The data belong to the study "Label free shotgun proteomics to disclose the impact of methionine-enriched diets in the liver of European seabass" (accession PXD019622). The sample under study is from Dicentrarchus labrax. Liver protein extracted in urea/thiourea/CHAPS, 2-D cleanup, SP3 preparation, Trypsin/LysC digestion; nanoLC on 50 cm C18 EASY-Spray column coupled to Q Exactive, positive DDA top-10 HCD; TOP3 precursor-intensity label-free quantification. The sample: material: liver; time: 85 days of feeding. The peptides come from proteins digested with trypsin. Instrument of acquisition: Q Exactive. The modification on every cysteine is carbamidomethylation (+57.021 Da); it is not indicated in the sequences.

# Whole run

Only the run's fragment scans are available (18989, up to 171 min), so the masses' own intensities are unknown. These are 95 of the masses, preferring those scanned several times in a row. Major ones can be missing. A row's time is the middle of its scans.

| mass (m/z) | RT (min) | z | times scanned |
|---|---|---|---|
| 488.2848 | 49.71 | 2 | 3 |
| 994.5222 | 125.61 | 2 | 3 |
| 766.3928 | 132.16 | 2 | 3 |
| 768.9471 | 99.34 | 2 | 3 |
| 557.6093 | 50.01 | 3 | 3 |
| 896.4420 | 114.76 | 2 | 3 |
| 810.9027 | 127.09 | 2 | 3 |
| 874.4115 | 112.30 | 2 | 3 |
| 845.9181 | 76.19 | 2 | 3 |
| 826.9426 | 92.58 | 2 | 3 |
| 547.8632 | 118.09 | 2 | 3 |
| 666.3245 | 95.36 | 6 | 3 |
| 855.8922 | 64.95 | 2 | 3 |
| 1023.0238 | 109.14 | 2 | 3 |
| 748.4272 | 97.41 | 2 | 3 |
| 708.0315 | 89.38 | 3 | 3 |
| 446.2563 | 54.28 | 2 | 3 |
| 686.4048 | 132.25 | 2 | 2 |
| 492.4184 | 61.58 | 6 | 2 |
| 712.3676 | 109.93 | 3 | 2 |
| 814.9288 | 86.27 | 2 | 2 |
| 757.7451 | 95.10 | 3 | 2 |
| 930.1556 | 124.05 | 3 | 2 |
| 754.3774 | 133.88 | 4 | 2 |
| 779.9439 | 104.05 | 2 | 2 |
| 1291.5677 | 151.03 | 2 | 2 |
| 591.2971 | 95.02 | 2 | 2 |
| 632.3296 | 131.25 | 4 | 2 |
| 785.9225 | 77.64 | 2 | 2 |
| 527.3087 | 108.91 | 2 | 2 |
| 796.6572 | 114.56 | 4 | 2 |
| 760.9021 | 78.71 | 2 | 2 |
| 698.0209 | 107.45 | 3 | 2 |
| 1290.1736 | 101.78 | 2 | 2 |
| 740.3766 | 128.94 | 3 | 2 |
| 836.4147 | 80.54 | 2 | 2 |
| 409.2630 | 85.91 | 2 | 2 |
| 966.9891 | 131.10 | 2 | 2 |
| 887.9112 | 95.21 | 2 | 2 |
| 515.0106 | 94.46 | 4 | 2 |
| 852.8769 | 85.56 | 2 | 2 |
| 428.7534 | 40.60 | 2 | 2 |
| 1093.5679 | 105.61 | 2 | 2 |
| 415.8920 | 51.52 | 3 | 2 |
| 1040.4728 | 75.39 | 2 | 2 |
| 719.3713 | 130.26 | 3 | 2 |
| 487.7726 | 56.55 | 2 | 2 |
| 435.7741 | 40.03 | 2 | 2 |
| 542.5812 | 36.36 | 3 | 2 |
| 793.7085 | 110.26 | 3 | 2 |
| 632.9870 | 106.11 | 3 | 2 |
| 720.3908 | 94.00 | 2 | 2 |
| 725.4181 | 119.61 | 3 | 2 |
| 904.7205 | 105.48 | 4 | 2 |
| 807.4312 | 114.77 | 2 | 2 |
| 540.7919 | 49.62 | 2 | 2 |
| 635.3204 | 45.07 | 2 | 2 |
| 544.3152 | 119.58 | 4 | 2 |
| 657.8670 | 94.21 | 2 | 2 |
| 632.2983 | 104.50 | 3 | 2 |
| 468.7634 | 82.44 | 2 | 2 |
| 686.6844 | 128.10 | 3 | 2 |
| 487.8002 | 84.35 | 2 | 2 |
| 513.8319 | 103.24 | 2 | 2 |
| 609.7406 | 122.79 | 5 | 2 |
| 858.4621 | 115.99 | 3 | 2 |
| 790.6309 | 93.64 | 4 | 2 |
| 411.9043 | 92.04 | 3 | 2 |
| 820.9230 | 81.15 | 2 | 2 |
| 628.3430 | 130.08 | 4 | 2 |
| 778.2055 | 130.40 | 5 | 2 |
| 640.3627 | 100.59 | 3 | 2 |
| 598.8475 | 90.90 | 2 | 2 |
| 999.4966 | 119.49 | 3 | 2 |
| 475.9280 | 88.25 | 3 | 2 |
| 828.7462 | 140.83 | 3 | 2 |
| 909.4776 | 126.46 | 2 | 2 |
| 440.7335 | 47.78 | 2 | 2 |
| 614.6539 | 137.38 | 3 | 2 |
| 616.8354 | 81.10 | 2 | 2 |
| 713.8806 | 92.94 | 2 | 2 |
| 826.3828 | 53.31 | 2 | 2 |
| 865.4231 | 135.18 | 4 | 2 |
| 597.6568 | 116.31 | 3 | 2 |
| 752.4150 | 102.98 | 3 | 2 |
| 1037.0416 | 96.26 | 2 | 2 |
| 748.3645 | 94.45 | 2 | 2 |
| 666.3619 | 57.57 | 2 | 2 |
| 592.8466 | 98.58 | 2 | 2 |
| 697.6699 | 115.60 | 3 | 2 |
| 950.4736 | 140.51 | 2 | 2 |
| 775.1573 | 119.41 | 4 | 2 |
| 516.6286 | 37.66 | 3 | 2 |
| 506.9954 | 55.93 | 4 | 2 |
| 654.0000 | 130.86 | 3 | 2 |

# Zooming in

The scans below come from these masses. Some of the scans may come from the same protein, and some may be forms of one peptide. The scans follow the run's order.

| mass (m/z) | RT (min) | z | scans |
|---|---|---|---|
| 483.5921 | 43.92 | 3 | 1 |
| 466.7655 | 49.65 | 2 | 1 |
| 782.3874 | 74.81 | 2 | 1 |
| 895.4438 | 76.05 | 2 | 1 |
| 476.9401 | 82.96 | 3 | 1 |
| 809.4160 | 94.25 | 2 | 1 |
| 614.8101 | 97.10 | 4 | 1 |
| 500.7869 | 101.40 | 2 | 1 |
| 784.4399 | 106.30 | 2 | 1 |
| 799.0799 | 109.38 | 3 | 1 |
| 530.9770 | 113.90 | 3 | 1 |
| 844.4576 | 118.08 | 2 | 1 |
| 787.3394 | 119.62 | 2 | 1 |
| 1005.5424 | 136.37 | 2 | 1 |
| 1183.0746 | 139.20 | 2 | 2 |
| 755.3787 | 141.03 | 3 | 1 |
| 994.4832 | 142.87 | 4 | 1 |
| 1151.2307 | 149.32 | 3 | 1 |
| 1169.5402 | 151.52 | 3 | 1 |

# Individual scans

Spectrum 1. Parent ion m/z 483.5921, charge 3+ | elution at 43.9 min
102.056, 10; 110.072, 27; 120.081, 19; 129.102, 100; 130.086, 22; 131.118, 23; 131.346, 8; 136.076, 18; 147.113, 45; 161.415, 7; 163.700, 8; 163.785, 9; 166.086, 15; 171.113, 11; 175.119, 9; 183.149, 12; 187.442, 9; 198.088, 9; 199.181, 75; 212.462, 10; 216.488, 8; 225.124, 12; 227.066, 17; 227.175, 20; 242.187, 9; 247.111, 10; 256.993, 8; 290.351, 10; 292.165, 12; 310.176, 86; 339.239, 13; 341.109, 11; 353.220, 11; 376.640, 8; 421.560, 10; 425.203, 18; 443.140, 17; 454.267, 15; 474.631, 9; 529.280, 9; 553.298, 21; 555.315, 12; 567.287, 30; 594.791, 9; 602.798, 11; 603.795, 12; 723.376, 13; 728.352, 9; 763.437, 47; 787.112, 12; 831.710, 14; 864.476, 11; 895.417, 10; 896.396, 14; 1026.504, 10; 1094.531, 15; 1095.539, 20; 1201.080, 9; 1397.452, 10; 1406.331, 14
Potential peptides:
- ILQDDTPIKDYK [99%]
Source protein: UV excision repair protein RAD23 (rad23aa, A0A8P4KBJ0)
Matched peaks: 129.102 -> y1-H2O, 310.176 -> y2, 199.181 -> a2, 763.437 -> y6, 147.113 -> y1, 130.086 -> y1-NH3, 553.298 -> y4, 1095.539 -> y9 M+1, 227.175 -> b2, 136.076 -> Y immonium, 425.203 -> y3, 1094.531 -> y9, 454.267 -> internal PIKD, 339.239 -> internal PIK, 292.165 -> y2-H2O, 864.476 -> y7, 602.798 -> y10-H2O(2+)

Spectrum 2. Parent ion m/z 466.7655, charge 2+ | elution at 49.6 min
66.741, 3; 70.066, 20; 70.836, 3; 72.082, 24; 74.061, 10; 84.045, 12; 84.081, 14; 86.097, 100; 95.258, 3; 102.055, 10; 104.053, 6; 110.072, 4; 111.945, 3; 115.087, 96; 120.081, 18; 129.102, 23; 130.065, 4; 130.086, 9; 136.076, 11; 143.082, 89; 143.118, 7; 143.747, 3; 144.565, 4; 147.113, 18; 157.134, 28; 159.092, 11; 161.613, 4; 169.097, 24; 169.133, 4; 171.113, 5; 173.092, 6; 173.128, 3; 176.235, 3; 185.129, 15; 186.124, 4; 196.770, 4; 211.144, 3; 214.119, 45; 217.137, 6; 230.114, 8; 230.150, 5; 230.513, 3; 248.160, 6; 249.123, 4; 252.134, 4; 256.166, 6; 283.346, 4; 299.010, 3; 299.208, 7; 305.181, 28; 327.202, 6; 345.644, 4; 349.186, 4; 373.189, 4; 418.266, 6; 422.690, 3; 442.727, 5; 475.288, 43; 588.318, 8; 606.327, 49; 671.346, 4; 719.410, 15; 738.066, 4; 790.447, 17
Potential peptides:
- AAALMGIGTK [99%]
Source protein: Glutamate decarboxylase-like protein 1 (LOC127367357, A0A8C4ERH6)
Matched peaks: 86.097 -> L/I immonium, 115.087 -> a2, 143.082 -> b2, 606.327 -> y6, 214.119 -> b3, 475.288 -> y5, 305.181 -> y3, 157.134 -> internal AL-CO, 129.102 -> y1-H2O, 147.113 -> y1, 790.447 -> y8, 719.410 -> y7, 185.129 -> internal AL, 84.081 -> K-NH3 immonium, 74.061 -> T immonium, 130.086 -> y1-NH3, 588.318 -> y6-H2O, 143.118 -> internal GI-CO, 299.208 -> a4, 418.266 -> y4, 104.053 -> M immonium, 327.202 -> b4, 256.166 -> internal AAL, 248.160 -> y2, 230.150 -> y2-H2O, 171.113 -> internal GI, 373.189 -> internal ALMG, 186.124 -> a3

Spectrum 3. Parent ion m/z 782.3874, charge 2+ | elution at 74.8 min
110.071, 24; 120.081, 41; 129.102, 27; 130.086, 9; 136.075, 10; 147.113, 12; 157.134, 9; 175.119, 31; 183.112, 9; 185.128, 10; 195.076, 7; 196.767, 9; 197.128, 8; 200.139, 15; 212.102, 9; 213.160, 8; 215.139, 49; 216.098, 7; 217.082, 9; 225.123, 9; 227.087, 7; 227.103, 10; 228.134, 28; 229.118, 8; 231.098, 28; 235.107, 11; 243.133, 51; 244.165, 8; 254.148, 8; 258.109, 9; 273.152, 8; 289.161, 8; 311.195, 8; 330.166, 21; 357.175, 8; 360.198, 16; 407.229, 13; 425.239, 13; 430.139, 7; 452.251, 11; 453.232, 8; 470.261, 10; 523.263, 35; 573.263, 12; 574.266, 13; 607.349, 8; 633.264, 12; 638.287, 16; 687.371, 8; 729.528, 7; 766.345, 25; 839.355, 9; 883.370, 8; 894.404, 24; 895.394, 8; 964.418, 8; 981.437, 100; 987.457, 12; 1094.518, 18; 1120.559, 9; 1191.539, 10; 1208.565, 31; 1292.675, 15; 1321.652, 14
Potential peptides:
- ELLNLSQQDYANR [90%]
Source protein: VPS35 endosomal protein-sorting factor-like (vps35l, A0A8C4HFX5)
Matched peaks: 981.437 -> y8, 243.133 -> b2, 215.139 -> a2, 523.263 -> y4, 175.119 -> y1, 1208.565 -> y10, 228.134 -> internal LN, 766.345 -> y6, 894.404 -> y7, 1094.518 -> y9, 360.198 -> y3, 638.287 -> y5, 200.139 -> internal LN-CO, 1321.652 -> y11, 235.107 -> internal YA, 452.251 -> b4-H2O, 470.261 -> b4, 136.075 -> Y immonium, 1191.539 -> y10-NH3, 225.123 -> b2-H2O, 453.232 -> b4-NH3, 289.161 -> y2, 964.418 -> y8-NH3, 216.098 -> internal SQ

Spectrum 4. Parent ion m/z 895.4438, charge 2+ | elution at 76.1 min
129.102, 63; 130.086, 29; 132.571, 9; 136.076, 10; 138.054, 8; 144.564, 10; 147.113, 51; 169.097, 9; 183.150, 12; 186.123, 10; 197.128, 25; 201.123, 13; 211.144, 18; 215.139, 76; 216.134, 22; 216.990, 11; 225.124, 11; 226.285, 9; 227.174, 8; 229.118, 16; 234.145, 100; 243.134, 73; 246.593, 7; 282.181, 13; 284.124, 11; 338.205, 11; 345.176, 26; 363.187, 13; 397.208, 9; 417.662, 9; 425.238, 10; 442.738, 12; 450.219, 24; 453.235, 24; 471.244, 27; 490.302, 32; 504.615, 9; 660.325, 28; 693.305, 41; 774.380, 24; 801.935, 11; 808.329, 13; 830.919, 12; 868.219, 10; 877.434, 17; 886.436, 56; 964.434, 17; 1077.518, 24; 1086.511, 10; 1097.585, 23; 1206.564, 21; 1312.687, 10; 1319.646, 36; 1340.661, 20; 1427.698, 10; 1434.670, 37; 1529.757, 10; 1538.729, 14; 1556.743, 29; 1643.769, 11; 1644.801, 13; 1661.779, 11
Potential peptides:
- ELLDLELRDGGESESK [99%]
Source protein: Glutamate decarboxylase-like protein 1 (LOC127367357, A0A8C4ERH6)
Matched peaks: 234.145 -> y2, 215.139 -> a2, 243.134 -> b2, 129.102 -> y1-H2O, 886.436 -> parent-H2O(2+), 147.113 -> y1, 693.305 -> y7, 1434.670 -> y13, 1319.646 -> y12, 1556.743 -> b14, 130.086 -> y1-NH3, 660.325 -> y12(2+), 471.244 -> b4, 345.176 -> y3-H2O, 774.380 -> y14(2+), 1077.518 -> y10, 453.235 -> b4-H2O, 450.219 -> y4, 1097.585 -> b9, 216.134 -> y2-H2O, 1206.564 -> y11, 1340.661 -> b12, 964.434 -> y9, 229.118 -> internal LD, 1538.729 -> b14-H2O, 201.123 -> internal LD-CO, 363.187 -> y3, 808.329 -> y8, 830.919 -> y15(2+), 1643.769 -> b15, 225.124 -> b2-H2O, 338.205 -> b3-H2O, 1427.698 -> b13, 227.174 -> internal LL

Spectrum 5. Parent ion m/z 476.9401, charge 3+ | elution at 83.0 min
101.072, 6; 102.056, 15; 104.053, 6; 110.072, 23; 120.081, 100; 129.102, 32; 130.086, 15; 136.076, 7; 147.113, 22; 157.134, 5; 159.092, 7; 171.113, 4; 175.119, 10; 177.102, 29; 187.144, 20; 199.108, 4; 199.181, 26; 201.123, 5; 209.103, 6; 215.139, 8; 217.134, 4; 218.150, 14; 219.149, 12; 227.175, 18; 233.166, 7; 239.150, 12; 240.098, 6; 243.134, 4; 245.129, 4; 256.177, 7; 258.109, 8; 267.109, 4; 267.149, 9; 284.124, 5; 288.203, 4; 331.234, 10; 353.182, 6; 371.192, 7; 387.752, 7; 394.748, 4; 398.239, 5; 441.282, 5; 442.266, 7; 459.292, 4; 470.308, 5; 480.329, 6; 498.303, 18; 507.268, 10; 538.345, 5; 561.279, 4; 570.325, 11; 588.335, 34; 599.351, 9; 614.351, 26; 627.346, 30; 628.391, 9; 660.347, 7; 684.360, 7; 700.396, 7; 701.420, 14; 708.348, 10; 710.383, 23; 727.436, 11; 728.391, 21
Potential peptides:
- VRLEETLEQLAK [99%]
Source protein: Oxysterol-binding protein (LOC127379171, A0A8C4EDV9)
Matched peaks: 120.081 -> b2-NH3(2+), 588.335 -> y5, 129.102 -> y1-H2O, 627.346 -> b5, 710.383 -> b6-H2O, 147.113 -> y1, 728.391 -> b6, 187.144 -> internal TL-CO, 498.303 -> b4, 130.086 -> y1-NH3, 102.056 -> E immonium, 218.150 -> y2, 701.420 -> y6, 239.150 -> b2-NH3, 570.325 -> y5-H2O, 331.234 -> y3, 599.351 -> a5, 215.139 -> internal TL, 258.109 -> internal EQ, 700.396 -> a6, 371.192 -> internal LEQ, 256.177 -> b2, 442.266 -> y4-NH3, 101.072 -> Q immonium, 240.098 -> internal EQ-H2O, 353.182 -> internal LEQ-H2O, 201.123 -> y2-NH3, 470.308 -> a4, 441.282 -> y4-H2O, 243.134 -> internal LE, 459.292 -> y4

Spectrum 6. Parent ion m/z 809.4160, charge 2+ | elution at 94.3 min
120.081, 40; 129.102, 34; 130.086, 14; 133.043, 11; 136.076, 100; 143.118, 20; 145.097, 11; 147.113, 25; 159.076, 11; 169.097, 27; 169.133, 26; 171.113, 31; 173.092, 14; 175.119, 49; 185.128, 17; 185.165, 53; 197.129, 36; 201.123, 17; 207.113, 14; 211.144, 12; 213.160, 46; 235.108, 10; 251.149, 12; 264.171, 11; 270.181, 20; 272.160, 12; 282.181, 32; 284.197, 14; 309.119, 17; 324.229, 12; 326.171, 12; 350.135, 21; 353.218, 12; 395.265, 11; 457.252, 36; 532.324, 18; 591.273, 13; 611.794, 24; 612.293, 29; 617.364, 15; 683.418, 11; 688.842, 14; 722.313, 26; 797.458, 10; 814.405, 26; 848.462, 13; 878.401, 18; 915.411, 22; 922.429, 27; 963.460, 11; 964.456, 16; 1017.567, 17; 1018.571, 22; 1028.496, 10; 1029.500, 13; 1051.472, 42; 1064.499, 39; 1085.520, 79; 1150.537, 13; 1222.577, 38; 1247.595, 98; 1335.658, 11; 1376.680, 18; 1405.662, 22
Potential peptides:
- VLGTPVESIMATEDR [90%]
Source protein: Carbamoyl-phosphate synthase [ammonia], mitochondrial (cps1, A0A8C4GJF9)
Matched peaks: 1247.595 -> y11, 185.165 -> a2, 175.119 -> y1, 213.160 -> b2, 1051.472 -> y9, 922.429 -> y8, 722.313 -> y6, 1405.662 -> y13, 270.181 -> b3, 591.273 -> y5, 1150.537 -> y10, 272.160 -> internal LGT, 326.171 -> internal PVE, 353.218 -> b4-H2O

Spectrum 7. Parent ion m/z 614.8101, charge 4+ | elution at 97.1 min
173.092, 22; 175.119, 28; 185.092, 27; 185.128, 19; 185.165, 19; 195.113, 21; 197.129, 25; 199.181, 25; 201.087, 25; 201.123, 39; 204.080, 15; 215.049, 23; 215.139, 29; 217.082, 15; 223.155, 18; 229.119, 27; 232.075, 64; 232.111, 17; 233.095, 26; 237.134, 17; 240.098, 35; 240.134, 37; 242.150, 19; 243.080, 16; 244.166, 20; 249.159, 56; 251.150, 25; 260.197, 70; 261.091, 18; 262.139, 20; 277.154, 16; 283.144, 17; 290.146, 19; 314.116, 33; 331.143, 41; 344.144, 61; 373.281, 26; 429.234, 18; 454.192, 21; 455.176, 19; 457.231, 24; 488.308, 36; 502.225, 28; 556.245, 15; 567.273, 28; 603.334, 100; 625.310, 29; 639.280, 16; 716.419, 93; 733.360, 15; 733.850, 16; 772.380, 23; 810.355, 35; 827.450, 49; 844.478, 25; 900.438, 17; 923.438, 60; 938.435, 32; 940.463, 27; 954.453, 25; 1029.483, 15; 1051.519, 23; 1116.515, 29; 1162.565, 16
Potential peptides:
- ACVVHGGELKEMTAEQLDDILK [99%]
Source protein: Sodium/potassium-transporting ATPase subunit alpha (A0A0H4U807)
Matched peaks: 603.334 -> y5, 716.419 -> y6, 260.197 -> y2, 232.075 -> b2, 344.144 -> internal LDD, 923.438 -> b9, 827.450 -> y7-NH3, 331.143 -> b3, 488.308 -> y4, 810.355 -> b8, 567.273 -> b5, 373.281 -> y3, 844.478 -> y7, 457.231 -> internal LDDI, 1162.565 -> b11-H2O, 204.080 -> a2

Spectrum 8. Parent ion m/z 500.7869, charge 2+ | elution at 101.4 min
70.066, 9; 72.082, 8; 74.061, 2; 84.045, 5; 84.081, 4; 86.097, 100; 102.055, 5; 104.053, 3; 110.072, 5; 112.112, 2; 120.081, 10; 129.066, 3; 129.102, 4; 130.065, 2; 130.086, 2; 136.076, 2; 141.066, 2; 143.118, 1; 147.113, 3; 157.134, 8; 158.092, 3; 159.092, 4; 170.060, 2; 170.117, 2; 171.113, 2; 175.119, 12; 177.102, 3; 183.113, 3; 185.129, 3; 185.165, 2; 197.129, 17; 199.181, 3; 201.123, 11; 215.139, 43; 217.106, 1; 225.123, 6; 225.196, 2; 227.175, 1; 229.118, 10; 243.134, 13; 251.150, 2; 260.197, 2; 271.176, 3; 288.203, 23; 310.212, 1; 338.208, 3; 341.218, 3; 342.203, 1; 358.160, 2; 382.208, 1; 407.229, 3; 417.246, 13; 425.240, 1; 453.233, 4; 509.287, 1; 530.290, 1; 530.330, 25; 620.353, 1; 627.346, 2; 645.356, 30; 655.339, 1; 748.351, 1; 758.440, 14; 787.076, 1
Compared with scan 4, the neutral mass is about 789.31 Da lighter. Recurring here: that scan's b2. Moved by the same mass: scan 4's y9 to 175.119 (y1 here), y10 to 288.203 (y2 here), y11 to 417.246 (y3 here), y12 to 530.330 (y4 here), y13 to 645.356 (y5 here).
Potential peptides:
- ELLDLELR [99%]
Source protein: Glutamate decarboxylase-like protein 1 (LOC127367357, A0A8C4ERH6)
Matched peaks: 86.097 -> L/I immonium, 215.139 -> a2, 645.356 -> y5, 530.330 -> y4, 288.203 -> y2, 758.440 -> y6, 417.246 -> y3, 243.134 -> b2, 175.119 -> y1, 201.123 -> internal LD-CO, 229.118 -> internal LD, 225.123 -> b2-H2O, 84.045 -> E-H2O immonium, 102.055 -> a1, 453.233 -> b4-H2O, 158.092 -> y1-NH3, 338.208 -> b3-H2O, 271.176 -> y2-NH3, 199.181 -> internal LL-CO, 627.346 -> y5-H2O, 358.160 -> internal DLE, 227.175 -> internal LL, 342.203 -> internal LLD

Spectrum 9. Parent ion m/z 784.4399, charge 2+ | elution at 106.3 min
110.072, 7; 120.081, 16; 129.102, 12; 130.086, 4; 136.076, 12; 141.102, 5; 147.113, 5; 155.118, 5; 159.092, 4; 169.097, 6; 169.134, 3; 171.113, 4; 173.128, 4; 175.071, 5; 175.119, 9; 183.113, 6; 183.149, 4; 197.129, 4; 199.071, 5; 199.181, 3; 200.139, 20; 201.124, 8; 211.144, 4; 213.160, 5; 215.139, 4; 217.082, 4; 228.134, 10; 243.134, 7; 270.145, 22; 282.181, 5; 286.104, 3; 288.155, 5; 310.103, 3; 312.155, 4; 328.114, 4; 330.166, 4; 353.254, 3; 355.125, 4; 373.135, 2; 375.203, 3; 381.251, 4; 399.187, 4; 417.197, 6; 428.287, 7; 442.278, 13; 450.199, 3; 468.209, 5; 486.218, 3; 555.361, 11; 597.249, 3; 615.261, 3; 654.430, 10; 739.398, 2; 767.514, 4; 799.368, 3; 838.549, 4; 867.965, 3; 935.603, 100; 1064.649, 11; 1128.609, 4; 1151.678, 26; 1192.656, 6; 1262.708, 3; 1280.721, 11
Potential peptides:
- SSIESEPALVLGPLR [99%]
Source protein: Nodal modulator 1 (nomo, A0A8C4IBJ2)
Matched peaks: 935.603 -> y9, 1151.678 -> y11, 270.145 -> b3-H2O, 442.278 -> y4, 555.361 -> y5, 1280.721 -> y12, 1064.649 -> y10, 654.430 -> y6, 175.119 -> y1, 201.124 -> internal SI, 243.134 -> internal IE, 183.113 -> internal SI-H2O, 169.097 -> internal PA, 417.197 -> b4, 175.071 -> b2, 213.160 -> internal LV, 199.071 -> internal ES-H2O, 141.102 -> internal PA-CO, 282.181 -> internal PAL, 288.155 -> b3, 215.139 -> internal IE-CO, 171.113 -> internal LG, 217.082 -> internal ES, 838.549 -> y8, 381.251 -> internal PALV, 312.155 -> internal SIE-H2O, 767.514 -> y7, 183.149 -> internal PL-CO, 330.166 -> internal SIE, 173.128 -> internal SI-CO, 211.144 -> internal PL, 399.187 -> b4-H2O, 615.261 -> b6-H2O, 486.218 -> b5-H2O, 1262.708 -> y12-H2O

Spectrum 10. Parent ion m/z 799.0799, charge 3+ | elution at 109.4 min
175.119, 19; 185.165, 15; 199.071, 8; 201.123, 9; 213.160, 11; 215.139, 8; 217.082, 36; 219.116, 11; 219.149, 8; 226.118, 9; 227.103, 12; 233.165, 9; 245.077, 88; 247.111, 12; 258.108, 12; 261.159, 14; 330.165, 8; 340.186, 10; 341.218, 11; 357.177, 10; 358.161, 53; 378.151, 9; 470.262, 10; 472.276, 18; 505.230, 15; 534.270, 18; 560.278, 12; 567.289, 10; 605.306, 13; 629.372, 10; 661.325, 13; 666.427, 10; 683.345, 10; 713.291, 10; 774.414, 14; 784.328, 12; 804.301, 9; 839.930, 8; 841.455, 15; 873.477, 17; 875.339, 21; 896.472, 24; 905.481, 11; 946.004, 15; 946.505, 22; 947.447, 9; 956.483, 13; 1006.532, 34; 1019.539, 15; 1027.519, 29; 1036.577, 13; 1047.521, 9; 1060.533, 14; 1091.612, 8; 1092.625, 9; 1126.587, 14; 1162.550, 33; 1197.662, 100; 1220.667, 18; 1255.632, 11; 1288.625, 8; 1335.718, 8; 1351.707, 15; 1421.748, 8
Potential peptides:
- DELFVLEQSHPQVVLTAANER [99%]
Source protein: Fascin (fscn1a, A0A8C4E5S0)
Matched peaks: 1197.662 -> y11, 245.077 -> b2, 358.161 -> b3, 217.082 -> a2, 896.472 -> y16(2+), 946.505 -> y17(2+) M+1, 175.119 -> y1, 873.477 -> y8, 946.004 -> y17(2+), 1019.539 -> y18(2+), 185.165 -> internal VL-CO, 505.230 -> b4, 261.159 -> internal LF, 774.414 -> y7, 661.325 -> y6, 560.278 -> y5, 258.108 -> internal EQ, 213.160 -> internal VL, 470.262 -> internal VLEQ, 226.118 -> internal PQ, 233.165 -> internal LF-CO, 215.139 -> internal LT, 839.930 -> y15(2+), 330.165 -> a3, 1421.748 -> y13

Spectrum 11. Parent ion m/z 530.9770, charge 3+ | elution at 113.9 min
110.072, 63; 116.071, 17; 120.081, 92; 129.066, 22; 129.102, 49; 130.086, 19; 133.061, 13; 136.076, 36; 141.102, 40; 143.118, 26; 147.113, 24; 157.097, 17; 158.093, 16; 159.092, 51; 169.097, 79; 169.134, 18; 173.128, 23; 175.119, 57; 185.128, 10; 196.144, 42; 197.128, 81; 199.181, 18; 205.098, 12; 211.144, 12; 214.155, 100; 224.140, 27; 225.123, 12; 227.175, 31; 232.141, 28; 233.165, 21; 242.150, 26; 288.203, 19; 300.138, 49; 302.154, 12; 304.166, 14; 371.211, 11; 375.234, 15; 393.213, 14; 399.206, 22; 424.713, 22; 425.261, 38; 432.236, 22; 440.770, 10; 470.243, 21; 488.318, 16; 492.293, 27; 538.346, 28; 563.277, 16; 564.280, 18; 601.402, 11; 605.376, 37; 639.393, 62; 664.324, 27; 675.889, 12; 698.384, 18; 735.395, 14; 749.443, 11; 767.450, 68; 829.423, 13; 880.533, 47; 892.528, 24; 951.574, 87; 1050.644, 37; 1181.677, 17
Potential peptides:
- QLPAMVALQTLHLR [99%]
Source protein: Protein flightless-1 homolog (flii, A0A8C4DQI9)
Matched peaks: 214.155 -> a2, 951.574 -> y8, 767.450 -> y6, 110.072 -> H immonium, 639.393 -> y5, 175.119 -> y1, 300.138 -> internal PAM, 880.533 -> y7, 425.261 -> y3, 1050.644 -> y9, 538.346 -> y4, 224.140 -> b2-H2O, 242.150 -> b2, 399.206 -> internal PAMV, 470.243 -> internal PAMVA, 288.203 -> y2, 1181.677 -> y10, 158.093 -> y1-NH3, 393.213 -> b4-NH3, 225.123 -> b2-NH3, 302.154 -> internal AMV, 749.443 -> y6-H2O, 440.770 -> y7(2+)

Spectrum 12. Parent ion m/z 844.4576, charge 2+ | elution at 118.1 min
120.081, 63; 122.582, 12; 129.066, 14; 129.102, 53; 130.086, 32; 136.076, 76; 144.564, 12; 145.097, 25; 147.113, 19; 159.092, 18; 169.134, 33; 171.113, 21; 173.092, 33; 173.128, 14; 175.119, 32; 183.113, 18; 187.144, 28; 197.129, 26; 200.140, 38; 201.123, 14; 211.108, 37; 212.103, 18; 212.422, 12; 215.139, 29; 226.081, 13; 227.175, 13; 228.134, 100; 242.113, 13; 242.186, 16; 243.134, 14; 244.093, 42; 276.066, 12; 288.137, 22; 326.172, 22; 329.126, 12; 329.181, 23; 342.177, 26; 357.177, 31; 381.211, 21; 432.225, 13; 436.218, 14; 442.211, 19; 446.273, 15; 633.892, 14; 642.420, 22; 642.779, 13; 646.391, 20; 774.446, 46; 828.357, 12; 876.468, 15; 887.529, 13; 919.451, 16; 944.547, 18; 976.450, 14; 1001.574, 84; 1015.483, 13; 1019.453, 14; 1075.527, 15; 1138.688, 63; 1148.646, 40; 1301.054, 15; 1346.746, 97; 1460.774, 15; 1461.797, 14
Potential peptides:
- NLNPTFGGLGASLTGLR [99%]
Source protein: Ubiquitin carboxyl-terminal hydrolase 8 (usp8, A0A8C4IHS4)
Matched peaks: 228.134 -> b2, 1346.746 -> y14, 1001.574 -> y11, 120.081 -> F immonium, 774.446 -> y8, 1148.646 -> y12, 200.140 -> a2, 211.108 -> b2-NH3, 175.119 -> y1, 342.177 -> b3, 329.181 -> internal LGAS, 646.391 -> y6, 944.547 -> y10, 446.273 -> y4, 1460.774 -> y15, 887.529 -> y9

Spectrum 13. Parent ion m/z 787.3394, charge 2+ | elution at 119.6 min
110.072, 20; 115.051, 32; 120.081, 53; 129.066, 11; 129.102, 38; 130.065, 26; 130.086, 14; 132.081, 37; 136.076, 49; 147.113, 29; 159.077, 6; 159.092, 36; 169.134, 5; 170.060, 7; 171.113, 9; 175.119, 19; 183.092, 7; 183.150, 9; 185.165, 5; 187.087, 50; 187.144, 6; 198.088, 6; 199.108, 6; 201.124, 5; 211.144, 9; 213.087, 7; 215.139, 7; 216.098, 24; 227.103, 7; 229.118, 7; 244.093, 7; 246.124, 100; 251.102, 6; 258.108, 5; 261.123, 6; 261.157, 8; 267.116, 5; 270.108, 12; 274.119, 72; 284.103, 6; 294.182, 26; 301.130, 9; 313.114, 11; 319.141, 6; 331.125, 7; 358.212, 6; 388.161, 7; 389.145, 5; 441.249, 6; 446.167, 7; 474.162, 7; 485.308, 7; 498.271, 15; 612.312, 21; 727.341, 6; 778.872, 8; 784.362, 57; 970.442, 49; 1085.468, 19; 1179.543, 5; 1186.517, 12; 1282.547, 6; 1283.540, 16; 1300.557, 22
Potential peptides: no reliable match

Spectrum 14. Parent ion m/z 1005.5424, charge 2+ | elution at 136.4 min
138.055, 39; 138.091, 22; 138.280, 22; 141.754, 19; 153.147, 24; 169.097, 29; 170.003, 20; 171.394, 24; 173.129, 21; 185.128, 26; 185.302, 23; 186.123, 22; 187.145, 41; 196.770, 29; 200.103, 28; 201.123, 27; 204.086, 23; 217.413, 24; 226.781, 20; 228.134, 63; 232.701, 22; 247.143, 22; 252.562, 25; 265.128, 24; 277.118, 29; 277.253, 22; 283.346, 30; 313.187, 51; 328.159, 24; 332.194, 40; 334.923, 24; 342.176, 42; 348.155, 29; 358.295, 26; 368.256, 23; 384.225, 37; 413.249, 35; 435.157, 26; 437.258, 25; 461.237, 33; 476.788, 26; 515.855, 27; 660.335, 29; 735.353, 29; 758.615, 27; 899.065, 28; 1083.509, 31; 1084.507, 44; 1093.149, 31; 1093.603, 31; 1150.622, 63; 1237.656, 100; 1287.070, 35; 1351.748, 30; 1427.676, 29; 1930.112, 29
Potential peptides:
- IAQAFEISGPFNTQFLVK [90%]
Source protein: Carbamoyl-phosphate synthase [ammonia], mitochondrial (cps1, A0A8C4GJF9)
Matched peaks: 1237.656 -> y11, 1150.622 -> y10, 313.187 -> b3, 384.225 -> b4, 1093.603 -> y9, 660.335 -> b6, 185.128 -> b2

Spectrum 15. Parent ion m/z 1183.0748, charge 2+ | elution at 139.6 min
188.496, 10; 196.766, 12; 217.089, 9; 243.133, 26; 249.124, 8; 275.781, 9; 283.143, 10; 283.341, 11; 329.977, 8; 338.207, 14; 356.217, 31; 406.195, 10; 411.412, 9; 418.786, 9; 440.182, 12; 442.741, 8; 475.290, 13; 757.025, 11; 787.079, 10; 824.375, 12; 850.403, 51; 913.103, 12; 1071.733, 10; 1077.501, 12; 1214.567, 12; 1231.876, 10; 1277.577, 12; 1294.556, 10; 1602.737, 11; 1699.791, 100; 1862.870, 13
Potential peptides:
- ELLFYPPEVEATITGESCPGR [90%]
Source protein: Nodal modulator 1 (nomo, A0A8C4IBJ2)
Matched peaks: 1699.791 -> y16, 850.403 -> y16(2+), 356.217 -> b3, 243.133 -> b2, 338.207 -> b3-H2O, 1862.870 -> y17, 1277.577 -> y12, 1077.501 -> y10, 1602.737 -> y15

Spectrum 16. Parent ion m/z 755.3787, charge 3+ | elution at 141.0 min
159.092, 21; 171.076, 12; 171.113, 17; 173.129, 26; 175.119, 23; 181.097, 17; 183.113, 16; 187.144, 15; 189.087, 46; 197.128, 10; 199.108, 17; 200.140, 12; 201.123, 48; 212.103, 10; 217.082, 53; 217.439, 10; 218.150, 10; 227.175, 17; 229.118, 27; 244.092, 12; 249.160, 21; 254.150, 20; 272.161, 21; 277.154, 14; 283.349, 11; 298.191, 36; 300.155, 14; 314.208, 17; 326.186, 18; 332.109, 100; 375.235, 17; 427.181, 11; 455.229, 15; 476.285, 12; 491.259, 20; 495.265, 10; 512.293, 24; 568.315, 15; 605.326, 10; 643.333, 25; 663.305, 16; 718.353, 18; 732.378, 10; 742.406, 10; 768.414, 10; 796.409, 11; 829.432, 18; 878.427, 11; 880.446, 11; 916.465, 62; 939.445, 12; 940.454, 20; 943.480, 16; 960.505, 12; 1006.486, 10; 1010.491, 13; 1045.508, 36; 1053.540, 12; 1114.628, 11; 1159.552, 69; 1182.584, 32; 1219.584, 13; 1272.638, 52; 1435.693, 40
Potential peptides:
- SEDLASLLYLNESSVMHSLR [99%]
Source protein: Myosin XVIIIAb (myo18ab, A0A8C4GJL4)
Matched peaks: 332.109 -> b3, 1159.552 -> y10, 916.465 -> y8, 217.082 -> b2, 1272.638 -> y11, 201.123 -> internal SL, 189.087 -> a2, 1435.693 -> b13, 1045.508 -> y9, 229.118 -> internal DL, 173.129 -> internal SL-CO, 643.333 -> y5, 512.293 -> y4, 175.119 -> y1, 249.160 -> internal LY-CO, 272.161 -> internal LAS, 254.150 -> internal LAS-H2O, 829.432 -> b8, 718.353 -> y12(2+), 314.208 -> internal SLL, 375.235 -> y3, 227.175 -> internal LL, 183.113 -> internal SL-H2O, 300.155 -> internal DLA, 277.154 -> internal LY, 244.092 -> internal NE, 427.181 -> b4-H2O, 742.406 -> y6, 495.265 -> y4-NH3

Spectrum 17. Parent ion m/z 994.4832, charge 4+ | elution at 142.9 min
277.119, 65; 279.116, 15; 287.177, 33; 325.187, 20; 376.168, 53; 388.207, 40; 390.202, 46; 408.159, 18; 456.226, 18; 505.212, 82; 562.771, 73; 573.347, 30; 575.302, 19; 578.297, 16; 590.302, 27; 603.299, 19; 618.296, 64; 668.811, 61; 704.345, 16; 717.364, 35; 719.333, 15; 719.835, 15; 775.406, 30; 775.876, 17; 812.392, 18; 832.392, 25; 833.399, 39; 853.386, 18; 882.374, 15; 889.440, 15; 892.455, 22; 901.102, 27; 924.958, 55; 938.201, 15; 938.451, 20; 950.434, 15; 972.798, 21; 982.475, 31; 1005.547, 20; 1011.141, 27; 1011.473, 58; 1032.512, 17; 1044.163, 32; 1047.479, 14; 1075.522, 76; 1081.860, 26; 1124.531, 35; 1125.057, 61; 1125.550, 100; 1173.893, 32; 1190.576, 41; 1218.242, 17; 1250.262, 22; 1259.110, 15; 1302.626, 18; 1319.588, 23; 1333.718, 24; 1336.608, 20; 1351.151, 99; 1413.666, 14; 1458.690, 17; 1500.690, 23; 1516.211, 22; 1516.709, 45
Potential peptides:
- GGLPMFELVDSQPSHMVSVDALNLTPDFSDSDRLER [90%]
Source protein: Cysteine protease (A0A8P4KLA3)
Matched peaks: 1125.550 -> y20(2+) M+1, 1351.151 -> y24(2+), 505.212 -> internal PMFE, 1075.522 -> y19(2+), 562.771 -> y9(2+), 277.119 -> internal FE, 618.296 -> internal PMFEL, 668.811 -> y11(2+), 1125.057 -> y20(2+), 1011.473 -> y27(3+) M+1, 924.958 -> y16(2+), 376.168 -> internal PMF, 390.202 -> internal FEL, 1516.709 -> y27(2+) M+1, 1190.576 -> y21(2+), 388.207 -> y6(2+), 1124.531 -> y9, 717.364 -> internal PMFELV, 287.177 -> y4(2+), 1044.163 -> y28(3+), 1173.893 -> y31(3+), 982.475 -> y17(2+), 775.406 -> y6, 573.347 -> y4, 1011.141 -> y27(3+), 901.102 -> y24(3+), 1081.860 -> y29(3+), 1319.588 -> y11-NH3, 1516.211 -> y27(2+), 972.798 -> y26(3+), 325.187 -> b4, 1336.608 -> y11, 575.302 -> a6, 603.299 -> b6, 456.226 -> b5, 1302.626 -> y23(2+), 408.159 -> internal MFE, 1458.690 -> b14, 775.876 -> y13(2+), 1259.110 -> y22(2+), 719.835 -> y12(2+) M+1, 279.116 -> internal MF, 719.333 -> y12(2+), 889.440 -> y15(2+)

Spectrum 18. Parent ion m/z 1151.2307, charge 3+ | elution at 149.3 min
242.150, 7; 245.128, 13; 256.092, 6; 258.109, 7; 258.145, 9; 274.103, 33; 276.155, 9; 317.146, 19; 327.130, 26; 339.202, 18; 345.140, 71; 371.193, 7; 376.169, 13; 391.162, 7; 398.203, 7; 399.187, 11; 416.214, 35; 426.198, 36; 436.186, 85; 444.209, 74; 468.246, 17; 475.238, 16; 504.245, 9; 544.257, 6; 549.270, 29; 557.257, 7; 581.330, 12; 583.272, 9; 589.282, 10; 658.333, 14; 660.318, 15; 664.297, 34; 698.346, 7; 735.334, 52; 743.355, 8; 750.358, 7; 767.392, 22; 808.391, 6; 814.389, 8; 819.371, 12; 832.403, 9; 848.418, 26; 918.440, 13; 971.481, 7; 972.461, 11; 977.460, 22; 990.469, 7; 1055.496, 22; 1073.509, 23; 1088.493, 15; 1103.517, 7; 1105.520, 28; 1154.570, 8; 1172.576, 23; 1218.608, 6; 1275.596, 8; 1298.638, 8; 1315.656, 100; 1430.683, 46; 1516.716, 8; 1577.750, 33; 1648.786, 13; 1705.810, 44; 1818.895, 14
Potential peptides:
- SEGAVPFMVNATAGTTVLGAFDPIQEIADICEK [99%]
Source protein: Glutamate decarboxylase-like protein 1 (LOC127367357, A0A8C4ERH6)
Matched peaks: 1315.656 -> y11, 436.186 -> y3, 444.209 -> b5, 345.140 -> b4, 735.334 -> y6, 1430.683 -> y12, 1705.810 -> y15, 426.198 -> b5-H2O, 416.214 -> a5, 664.297 -> y5, 274.103 -> b3, 1577.750 -> y13, 549.270 -> y4, 1105.520 -> y9, 848.418 -> y7, 327.130 -> b4-H2O, 977.460 -> y8, 317.146 -> a4, 339.202 -> internal PIQ, 468.246 -> internal PIQE, 475.238 -> internal VPFM, 660.318 -> internal PFMVNA, 1088.493 -> y9-NH3, 1818.895 -> y16, 658.333 -> y11(2+), 1648.786 -> y14, 245.128 -> internal PF, 918.440 -> b9, 376.169 -> internal PFM, 581.330 -> internal PIQEI, 819.371 -> b8, 589.282 -> internal PFMVN, 258.145 -> y2-H2O, 276.155 -> y2, 1516.716 -> b16-H2O, 1275.596 -> b13, 1298.638 -> y11-NH3, 391.162 -> internal GAFD, 371.193 -> internal IQE, 1103.517 -> b11, 242.150 -> internal IQ, 258.109 -> internal QE, 256.092 -> b3-H2O, 1218.608 -> y10, 544.257 -> y9-H2O(2+)

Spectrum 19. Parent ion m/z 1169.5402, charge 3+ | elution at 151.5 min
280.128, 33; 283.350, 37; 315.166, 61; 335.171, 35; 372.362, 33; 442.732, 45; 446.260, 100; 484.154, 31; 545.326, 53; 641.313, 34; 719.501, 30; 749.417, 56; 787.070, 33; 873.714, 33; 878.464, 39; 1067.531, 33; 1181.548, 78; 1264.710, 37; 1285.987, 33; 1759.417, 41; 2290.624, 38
Potential peptides:
- QPAMPLTEAEQLTEEWNEDLDGMEGFVLEGK [60%]
- none of these [40%]
Source protein: Protein flightless-1 homolog (flii, A0A8C4DQI9), if the peptide is right
Matched peaks: 446.260 -> y4, 1181.548 -> y11, 315.166 -> y3-H2O, 749.417 -> y7, 545.326 -> y5, 878.464 -> y8, 641.313 -> internal PLTEAE, 280.128 -> b3-NH3

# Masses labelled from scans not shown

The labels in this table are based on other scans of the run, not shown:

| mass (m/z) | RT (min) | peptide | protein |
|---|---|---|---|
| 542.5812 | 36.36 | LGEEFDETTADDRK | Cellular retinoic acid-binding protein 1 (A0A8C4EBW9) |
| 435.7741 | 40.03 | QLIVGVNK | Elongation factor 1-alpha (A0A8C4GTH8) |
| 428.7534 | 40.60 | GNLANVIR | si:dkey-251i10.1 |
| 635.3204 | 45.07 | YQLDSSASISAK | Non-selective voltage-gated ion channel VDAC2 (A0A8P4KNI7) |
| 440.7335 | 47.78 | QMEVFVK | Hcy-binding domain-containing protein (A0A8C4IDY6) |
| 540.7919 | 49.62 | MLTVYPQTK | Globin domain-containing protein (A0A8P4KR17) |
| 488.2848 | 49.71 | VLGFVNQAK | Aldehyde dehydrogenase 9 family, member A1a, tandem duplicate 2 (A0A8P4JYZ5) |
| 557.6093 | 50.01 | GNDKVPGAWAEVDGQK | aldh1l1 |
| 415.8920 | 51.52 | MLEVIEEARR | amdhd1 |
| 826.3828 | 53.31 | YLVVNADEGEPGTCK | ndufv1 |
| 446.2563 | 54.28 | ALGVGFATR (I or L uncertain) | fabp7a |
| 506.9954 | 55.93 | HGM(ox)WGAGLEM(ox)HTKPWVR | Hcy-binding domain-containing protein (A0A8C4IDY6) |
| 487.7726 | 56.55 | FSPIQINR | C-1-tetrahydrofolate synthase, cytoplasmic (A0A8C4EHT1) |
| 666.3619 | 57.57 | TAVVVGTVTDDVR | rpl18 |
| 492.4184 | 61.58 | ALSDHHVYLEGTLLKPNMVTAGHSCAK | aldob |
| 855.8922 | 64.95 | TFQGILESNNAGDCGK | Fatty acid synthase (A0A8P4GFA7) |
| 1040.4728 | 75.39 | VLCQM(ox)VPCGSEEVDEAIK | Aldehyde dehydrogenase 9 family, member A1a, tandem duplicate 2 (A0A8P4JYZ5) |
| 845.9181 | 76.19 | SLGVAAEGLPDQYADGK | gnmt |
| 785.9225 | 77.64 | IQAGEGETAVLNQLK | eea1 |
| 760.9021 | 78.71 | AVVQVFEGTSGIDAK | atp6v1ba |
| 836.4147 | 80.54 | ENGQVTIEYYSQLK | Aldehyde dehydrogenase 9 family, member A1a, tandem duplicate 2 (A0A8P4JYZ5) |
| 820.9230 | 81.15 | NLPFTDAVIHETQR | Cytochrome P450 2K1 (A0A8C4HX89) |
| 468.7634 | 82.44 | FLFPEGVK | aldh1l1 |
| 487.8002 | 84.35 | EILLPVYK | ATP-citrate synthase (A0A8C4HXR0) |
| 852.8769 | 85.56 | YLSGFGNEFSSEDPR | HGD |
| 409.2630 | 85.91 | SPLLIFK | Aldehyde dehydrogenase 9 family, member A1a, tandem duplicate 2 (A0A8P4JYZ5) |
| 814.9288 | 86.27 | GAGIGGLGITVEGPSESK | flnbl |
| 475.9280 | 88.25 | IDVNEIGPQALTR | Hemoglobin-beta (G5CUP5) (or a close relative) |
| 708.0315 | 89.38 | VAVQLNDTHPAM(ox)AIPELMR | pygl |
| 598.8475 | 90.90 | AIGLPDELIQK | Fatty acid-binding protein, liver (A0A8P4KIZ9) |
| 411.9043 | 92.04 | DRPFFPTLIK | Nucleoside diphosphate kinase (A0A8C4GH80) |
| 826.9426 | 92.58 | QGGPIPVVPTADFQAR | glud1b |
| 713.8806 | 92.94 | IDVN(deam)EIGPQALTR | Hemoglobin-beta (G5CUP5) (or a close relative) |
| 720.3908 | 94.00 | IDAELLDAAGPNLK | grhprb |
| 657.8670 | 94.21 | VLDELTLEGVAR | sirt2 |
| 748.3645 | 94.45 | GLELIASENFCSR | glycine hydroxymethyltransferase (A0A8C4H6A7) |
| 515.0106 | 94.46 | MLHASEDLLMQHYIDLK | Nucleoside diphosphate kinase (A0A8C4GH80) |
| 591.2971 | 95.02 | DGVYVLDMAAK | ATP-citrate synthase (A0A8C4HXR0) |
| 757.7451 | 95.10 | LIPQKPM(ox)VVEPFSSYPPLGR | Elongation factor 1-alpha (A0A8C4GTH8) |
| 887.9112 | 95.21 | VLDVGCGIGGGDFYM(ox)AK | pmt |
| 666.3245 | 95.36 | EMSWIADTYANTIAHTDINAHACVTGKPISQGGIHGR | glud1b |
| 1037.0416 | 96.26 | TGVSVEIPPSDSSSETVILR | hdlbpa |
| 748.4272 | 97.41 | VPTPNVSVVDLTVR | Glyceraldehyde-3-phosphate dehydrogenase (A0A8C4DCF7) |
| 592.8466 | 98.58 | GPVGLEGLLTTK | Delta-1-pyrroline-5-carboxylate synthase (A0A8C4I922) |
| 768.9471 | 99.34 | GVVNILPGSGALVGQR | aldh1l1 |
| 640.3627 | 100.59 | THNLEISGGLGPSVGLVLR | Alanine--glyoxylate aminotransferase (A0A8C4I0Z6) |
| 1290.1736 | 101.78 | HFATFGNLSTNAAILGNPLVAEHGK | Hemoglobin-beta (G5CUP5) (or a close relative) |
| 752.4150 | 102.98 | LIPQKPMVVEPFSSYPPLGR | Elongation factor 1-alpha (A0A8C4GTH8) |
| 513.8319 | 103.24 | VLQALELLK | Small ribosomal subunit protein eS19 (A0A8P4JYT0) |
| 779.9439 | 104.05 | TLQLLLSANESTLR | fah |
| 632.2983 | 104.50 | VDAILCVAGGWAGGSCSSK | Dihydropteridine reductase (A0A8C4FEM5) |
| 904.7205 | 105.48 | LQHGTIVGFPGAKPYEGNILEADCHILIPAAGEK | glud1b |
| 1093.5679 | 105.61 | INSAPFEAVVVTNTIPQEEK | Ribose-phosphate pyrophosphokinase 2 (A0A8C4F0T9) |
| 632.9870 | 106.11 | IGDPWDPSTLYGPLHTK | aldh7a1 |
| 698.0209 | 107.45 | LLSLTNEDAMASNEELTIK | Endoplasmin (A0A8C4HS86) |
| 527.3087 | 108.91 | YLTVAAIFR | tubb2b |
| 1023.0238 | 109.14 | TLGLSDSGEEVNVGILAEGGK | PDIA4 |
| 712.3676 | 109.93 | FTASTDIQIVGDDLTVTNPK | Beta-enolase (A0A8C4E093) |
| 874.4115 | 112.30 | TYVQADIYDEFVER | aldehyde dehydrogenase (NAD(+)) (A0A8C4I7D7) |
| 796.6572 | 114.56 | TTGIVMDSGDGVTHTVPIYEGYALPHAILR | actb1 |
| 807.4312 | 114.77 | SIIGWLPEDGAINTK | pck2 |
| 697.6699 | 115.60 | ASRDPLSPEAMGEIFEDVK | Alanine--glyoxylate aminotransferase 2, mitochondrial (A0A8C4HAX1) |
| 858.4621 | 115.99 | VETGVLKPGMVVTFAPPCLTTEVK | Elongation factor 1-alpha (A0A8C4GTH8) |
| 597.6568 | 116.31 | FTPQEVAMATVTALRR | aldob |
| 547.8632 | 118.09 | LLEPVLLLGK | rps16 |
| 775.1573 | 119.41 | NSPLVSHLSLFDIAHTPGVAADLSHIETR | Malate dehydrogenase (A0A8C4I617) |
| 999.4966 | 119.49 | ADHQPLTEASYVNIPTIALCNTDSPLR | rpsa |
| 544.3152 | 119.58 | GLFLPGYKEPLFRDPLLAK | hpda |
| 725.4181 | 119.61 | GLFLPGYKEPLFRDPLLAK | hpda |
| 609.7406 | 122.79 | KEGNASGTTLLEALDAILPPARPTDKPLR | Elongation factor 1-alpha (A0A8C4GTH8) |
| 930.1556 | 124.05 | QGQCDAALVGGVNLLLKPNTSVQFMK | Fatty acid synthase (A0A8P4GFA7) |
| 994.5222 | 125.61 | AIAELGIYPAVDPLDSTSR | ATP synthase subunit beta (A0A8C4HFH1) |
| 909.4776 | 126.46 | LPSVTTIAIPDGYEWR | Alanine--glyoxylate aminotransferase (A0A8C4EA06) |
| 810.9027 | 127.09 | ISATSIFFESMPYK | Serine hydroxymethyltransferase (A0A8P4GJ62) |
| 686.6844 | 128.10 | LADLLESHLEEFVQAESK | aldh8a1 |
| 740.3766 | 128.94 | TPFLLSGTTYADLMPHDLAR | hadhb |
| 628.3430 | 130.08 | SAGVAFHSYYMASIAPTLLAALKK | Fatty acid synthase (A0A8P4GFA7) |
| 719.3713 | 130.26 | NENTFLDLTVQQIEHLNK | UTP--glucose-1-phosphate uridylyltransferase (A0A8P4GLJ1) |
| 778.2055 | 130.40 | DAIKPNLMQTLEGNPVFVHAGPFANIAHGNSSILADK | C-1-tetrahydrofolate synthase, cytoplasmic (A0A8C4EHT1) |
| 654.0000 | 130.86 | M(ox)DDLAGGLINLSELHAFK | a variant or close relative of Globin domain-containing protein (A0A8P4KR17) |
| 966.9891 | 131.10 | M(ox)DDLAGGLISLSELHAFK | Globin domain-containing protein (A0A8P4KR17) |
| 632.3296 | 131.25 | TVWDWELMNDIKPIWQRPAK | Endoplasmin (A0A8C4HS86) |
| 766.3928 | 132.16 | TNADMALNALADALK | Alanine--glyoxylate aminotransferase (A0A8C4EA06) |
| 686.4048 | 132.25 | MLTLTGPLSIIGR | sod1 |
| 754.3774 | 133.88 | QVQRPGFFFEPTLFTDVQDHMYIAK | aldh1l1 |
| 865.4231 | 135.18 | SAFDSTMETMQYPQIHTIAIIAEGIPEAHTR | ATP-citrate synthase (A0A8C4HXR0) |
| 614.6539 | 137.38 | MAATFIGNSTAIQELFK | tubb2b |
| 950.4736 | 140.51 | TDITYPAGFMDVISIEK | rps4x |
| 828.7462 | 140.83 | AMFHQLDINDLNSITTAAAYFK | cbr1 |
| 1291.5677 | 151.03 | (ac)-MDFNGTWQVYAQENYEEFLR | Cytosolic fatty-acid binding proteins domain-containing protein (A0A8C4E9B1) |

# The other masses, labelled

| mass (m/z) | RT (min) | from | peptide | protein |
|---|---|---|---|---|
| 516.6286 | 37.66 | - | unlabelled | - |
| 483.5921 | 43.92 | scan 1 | ILQDDTPIKDYK | rad23aa |
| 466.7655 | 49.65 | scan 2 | AAALMGIGTK | Glutamate decarboxylase-like protein 1 (A0A8C4ERH6) |
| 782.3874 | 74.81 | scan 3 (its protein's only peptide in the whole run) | ELLNLSQQDYANR | vps35l (rests on one peptide) |
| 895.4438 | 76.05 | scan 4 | ELLDLELRDGGESESK | Glutamate decarboxylase-like protein 1 (A0A8C4ERH6) |
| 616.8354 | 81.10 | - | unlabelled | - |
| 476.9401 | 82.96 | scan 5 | VRLEETLEQLAK | Oxysterol-binding protein (A0A8C4EDV9) |
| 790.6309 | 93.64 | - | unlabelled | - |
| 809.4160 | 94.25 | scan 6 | VLGTPVESIMATEDR | cps1 |
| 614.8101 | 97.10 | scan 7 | ACVVHGGELKEMTAEQLDDILK | Sodium/potassium-transporting ATPase subunit alpha (A0A0H4U807) |
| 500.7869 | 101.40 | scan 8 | ELLDLELR | Glutamate decarboxylase-like protein 1 (A0A8C4ERH6) |
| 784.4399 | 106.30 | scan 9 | SSIESEPALVLGPLR | nomo |
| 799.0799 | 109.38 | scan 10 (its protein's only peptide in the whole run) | DELFVLEQSHPQVVLTAANER | fscn1a (rests on one peptide) |
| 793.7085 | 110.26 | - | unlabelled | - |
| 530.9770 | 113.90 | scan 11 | QLPAMVALQTLHLR | flii |
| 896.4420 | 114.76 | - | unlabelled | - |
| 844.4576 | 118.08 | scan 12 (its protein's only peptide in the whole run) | NLNPTFGGLGASLTGLR | usp8 (rests on one peptide) |
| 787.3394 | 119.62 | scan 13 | unlabelled | - |
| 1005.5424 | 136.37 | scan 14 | IAQAFEISGPFNTQFLVK | cps1 |
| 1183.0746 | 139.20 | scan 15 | ELLFYPPEVEATITGESCPGR | nomo |
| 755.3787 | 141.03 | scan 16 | SEDLASLLYLNESSVMHSLR | myo18ab |
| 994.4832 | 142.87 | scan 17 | GGLPMFELVDSQPSHMVSVDALNLTPDFSDSDRLER | Cysteine protease (A0A8P4KLA3) |
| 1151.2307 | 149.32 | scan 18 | SEGAVPFMVNATAGTTVLGAFDPIQEIADICEK | Glutamate decarboxylase-like protein 1 (A0A8C4ERH6) |
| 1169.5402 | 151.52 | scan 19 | QPAMPLTEAEQLTEEWNEDLDGMEGFVLEGK (uncertain) | flii, if the peptide is right |

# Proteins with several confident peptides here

- Scans 2, 4, 8 and 18: 4 peptides of Glutamate decarboxylase-like protein 1 (LOC127367357, A0A8C4ERH6). These scans cover residues 57-72, 201-210 and 237-269 of its 497 residues.
- Scans 6 and 14: 2 peptides of Carbamoyl-phosphate synthase [ammonia], mitochondrial (cps1, A0A8C4GJF9). These scans cover residues 558-572 and 1251-1268 of its 1526 residues.
- Scans 9 and 15: 2 peptides of Nodal modulator 1 (nomo, A0A8C4IBJ2). These scans cover residues 684-698 and 770-790 of its 1221 residues.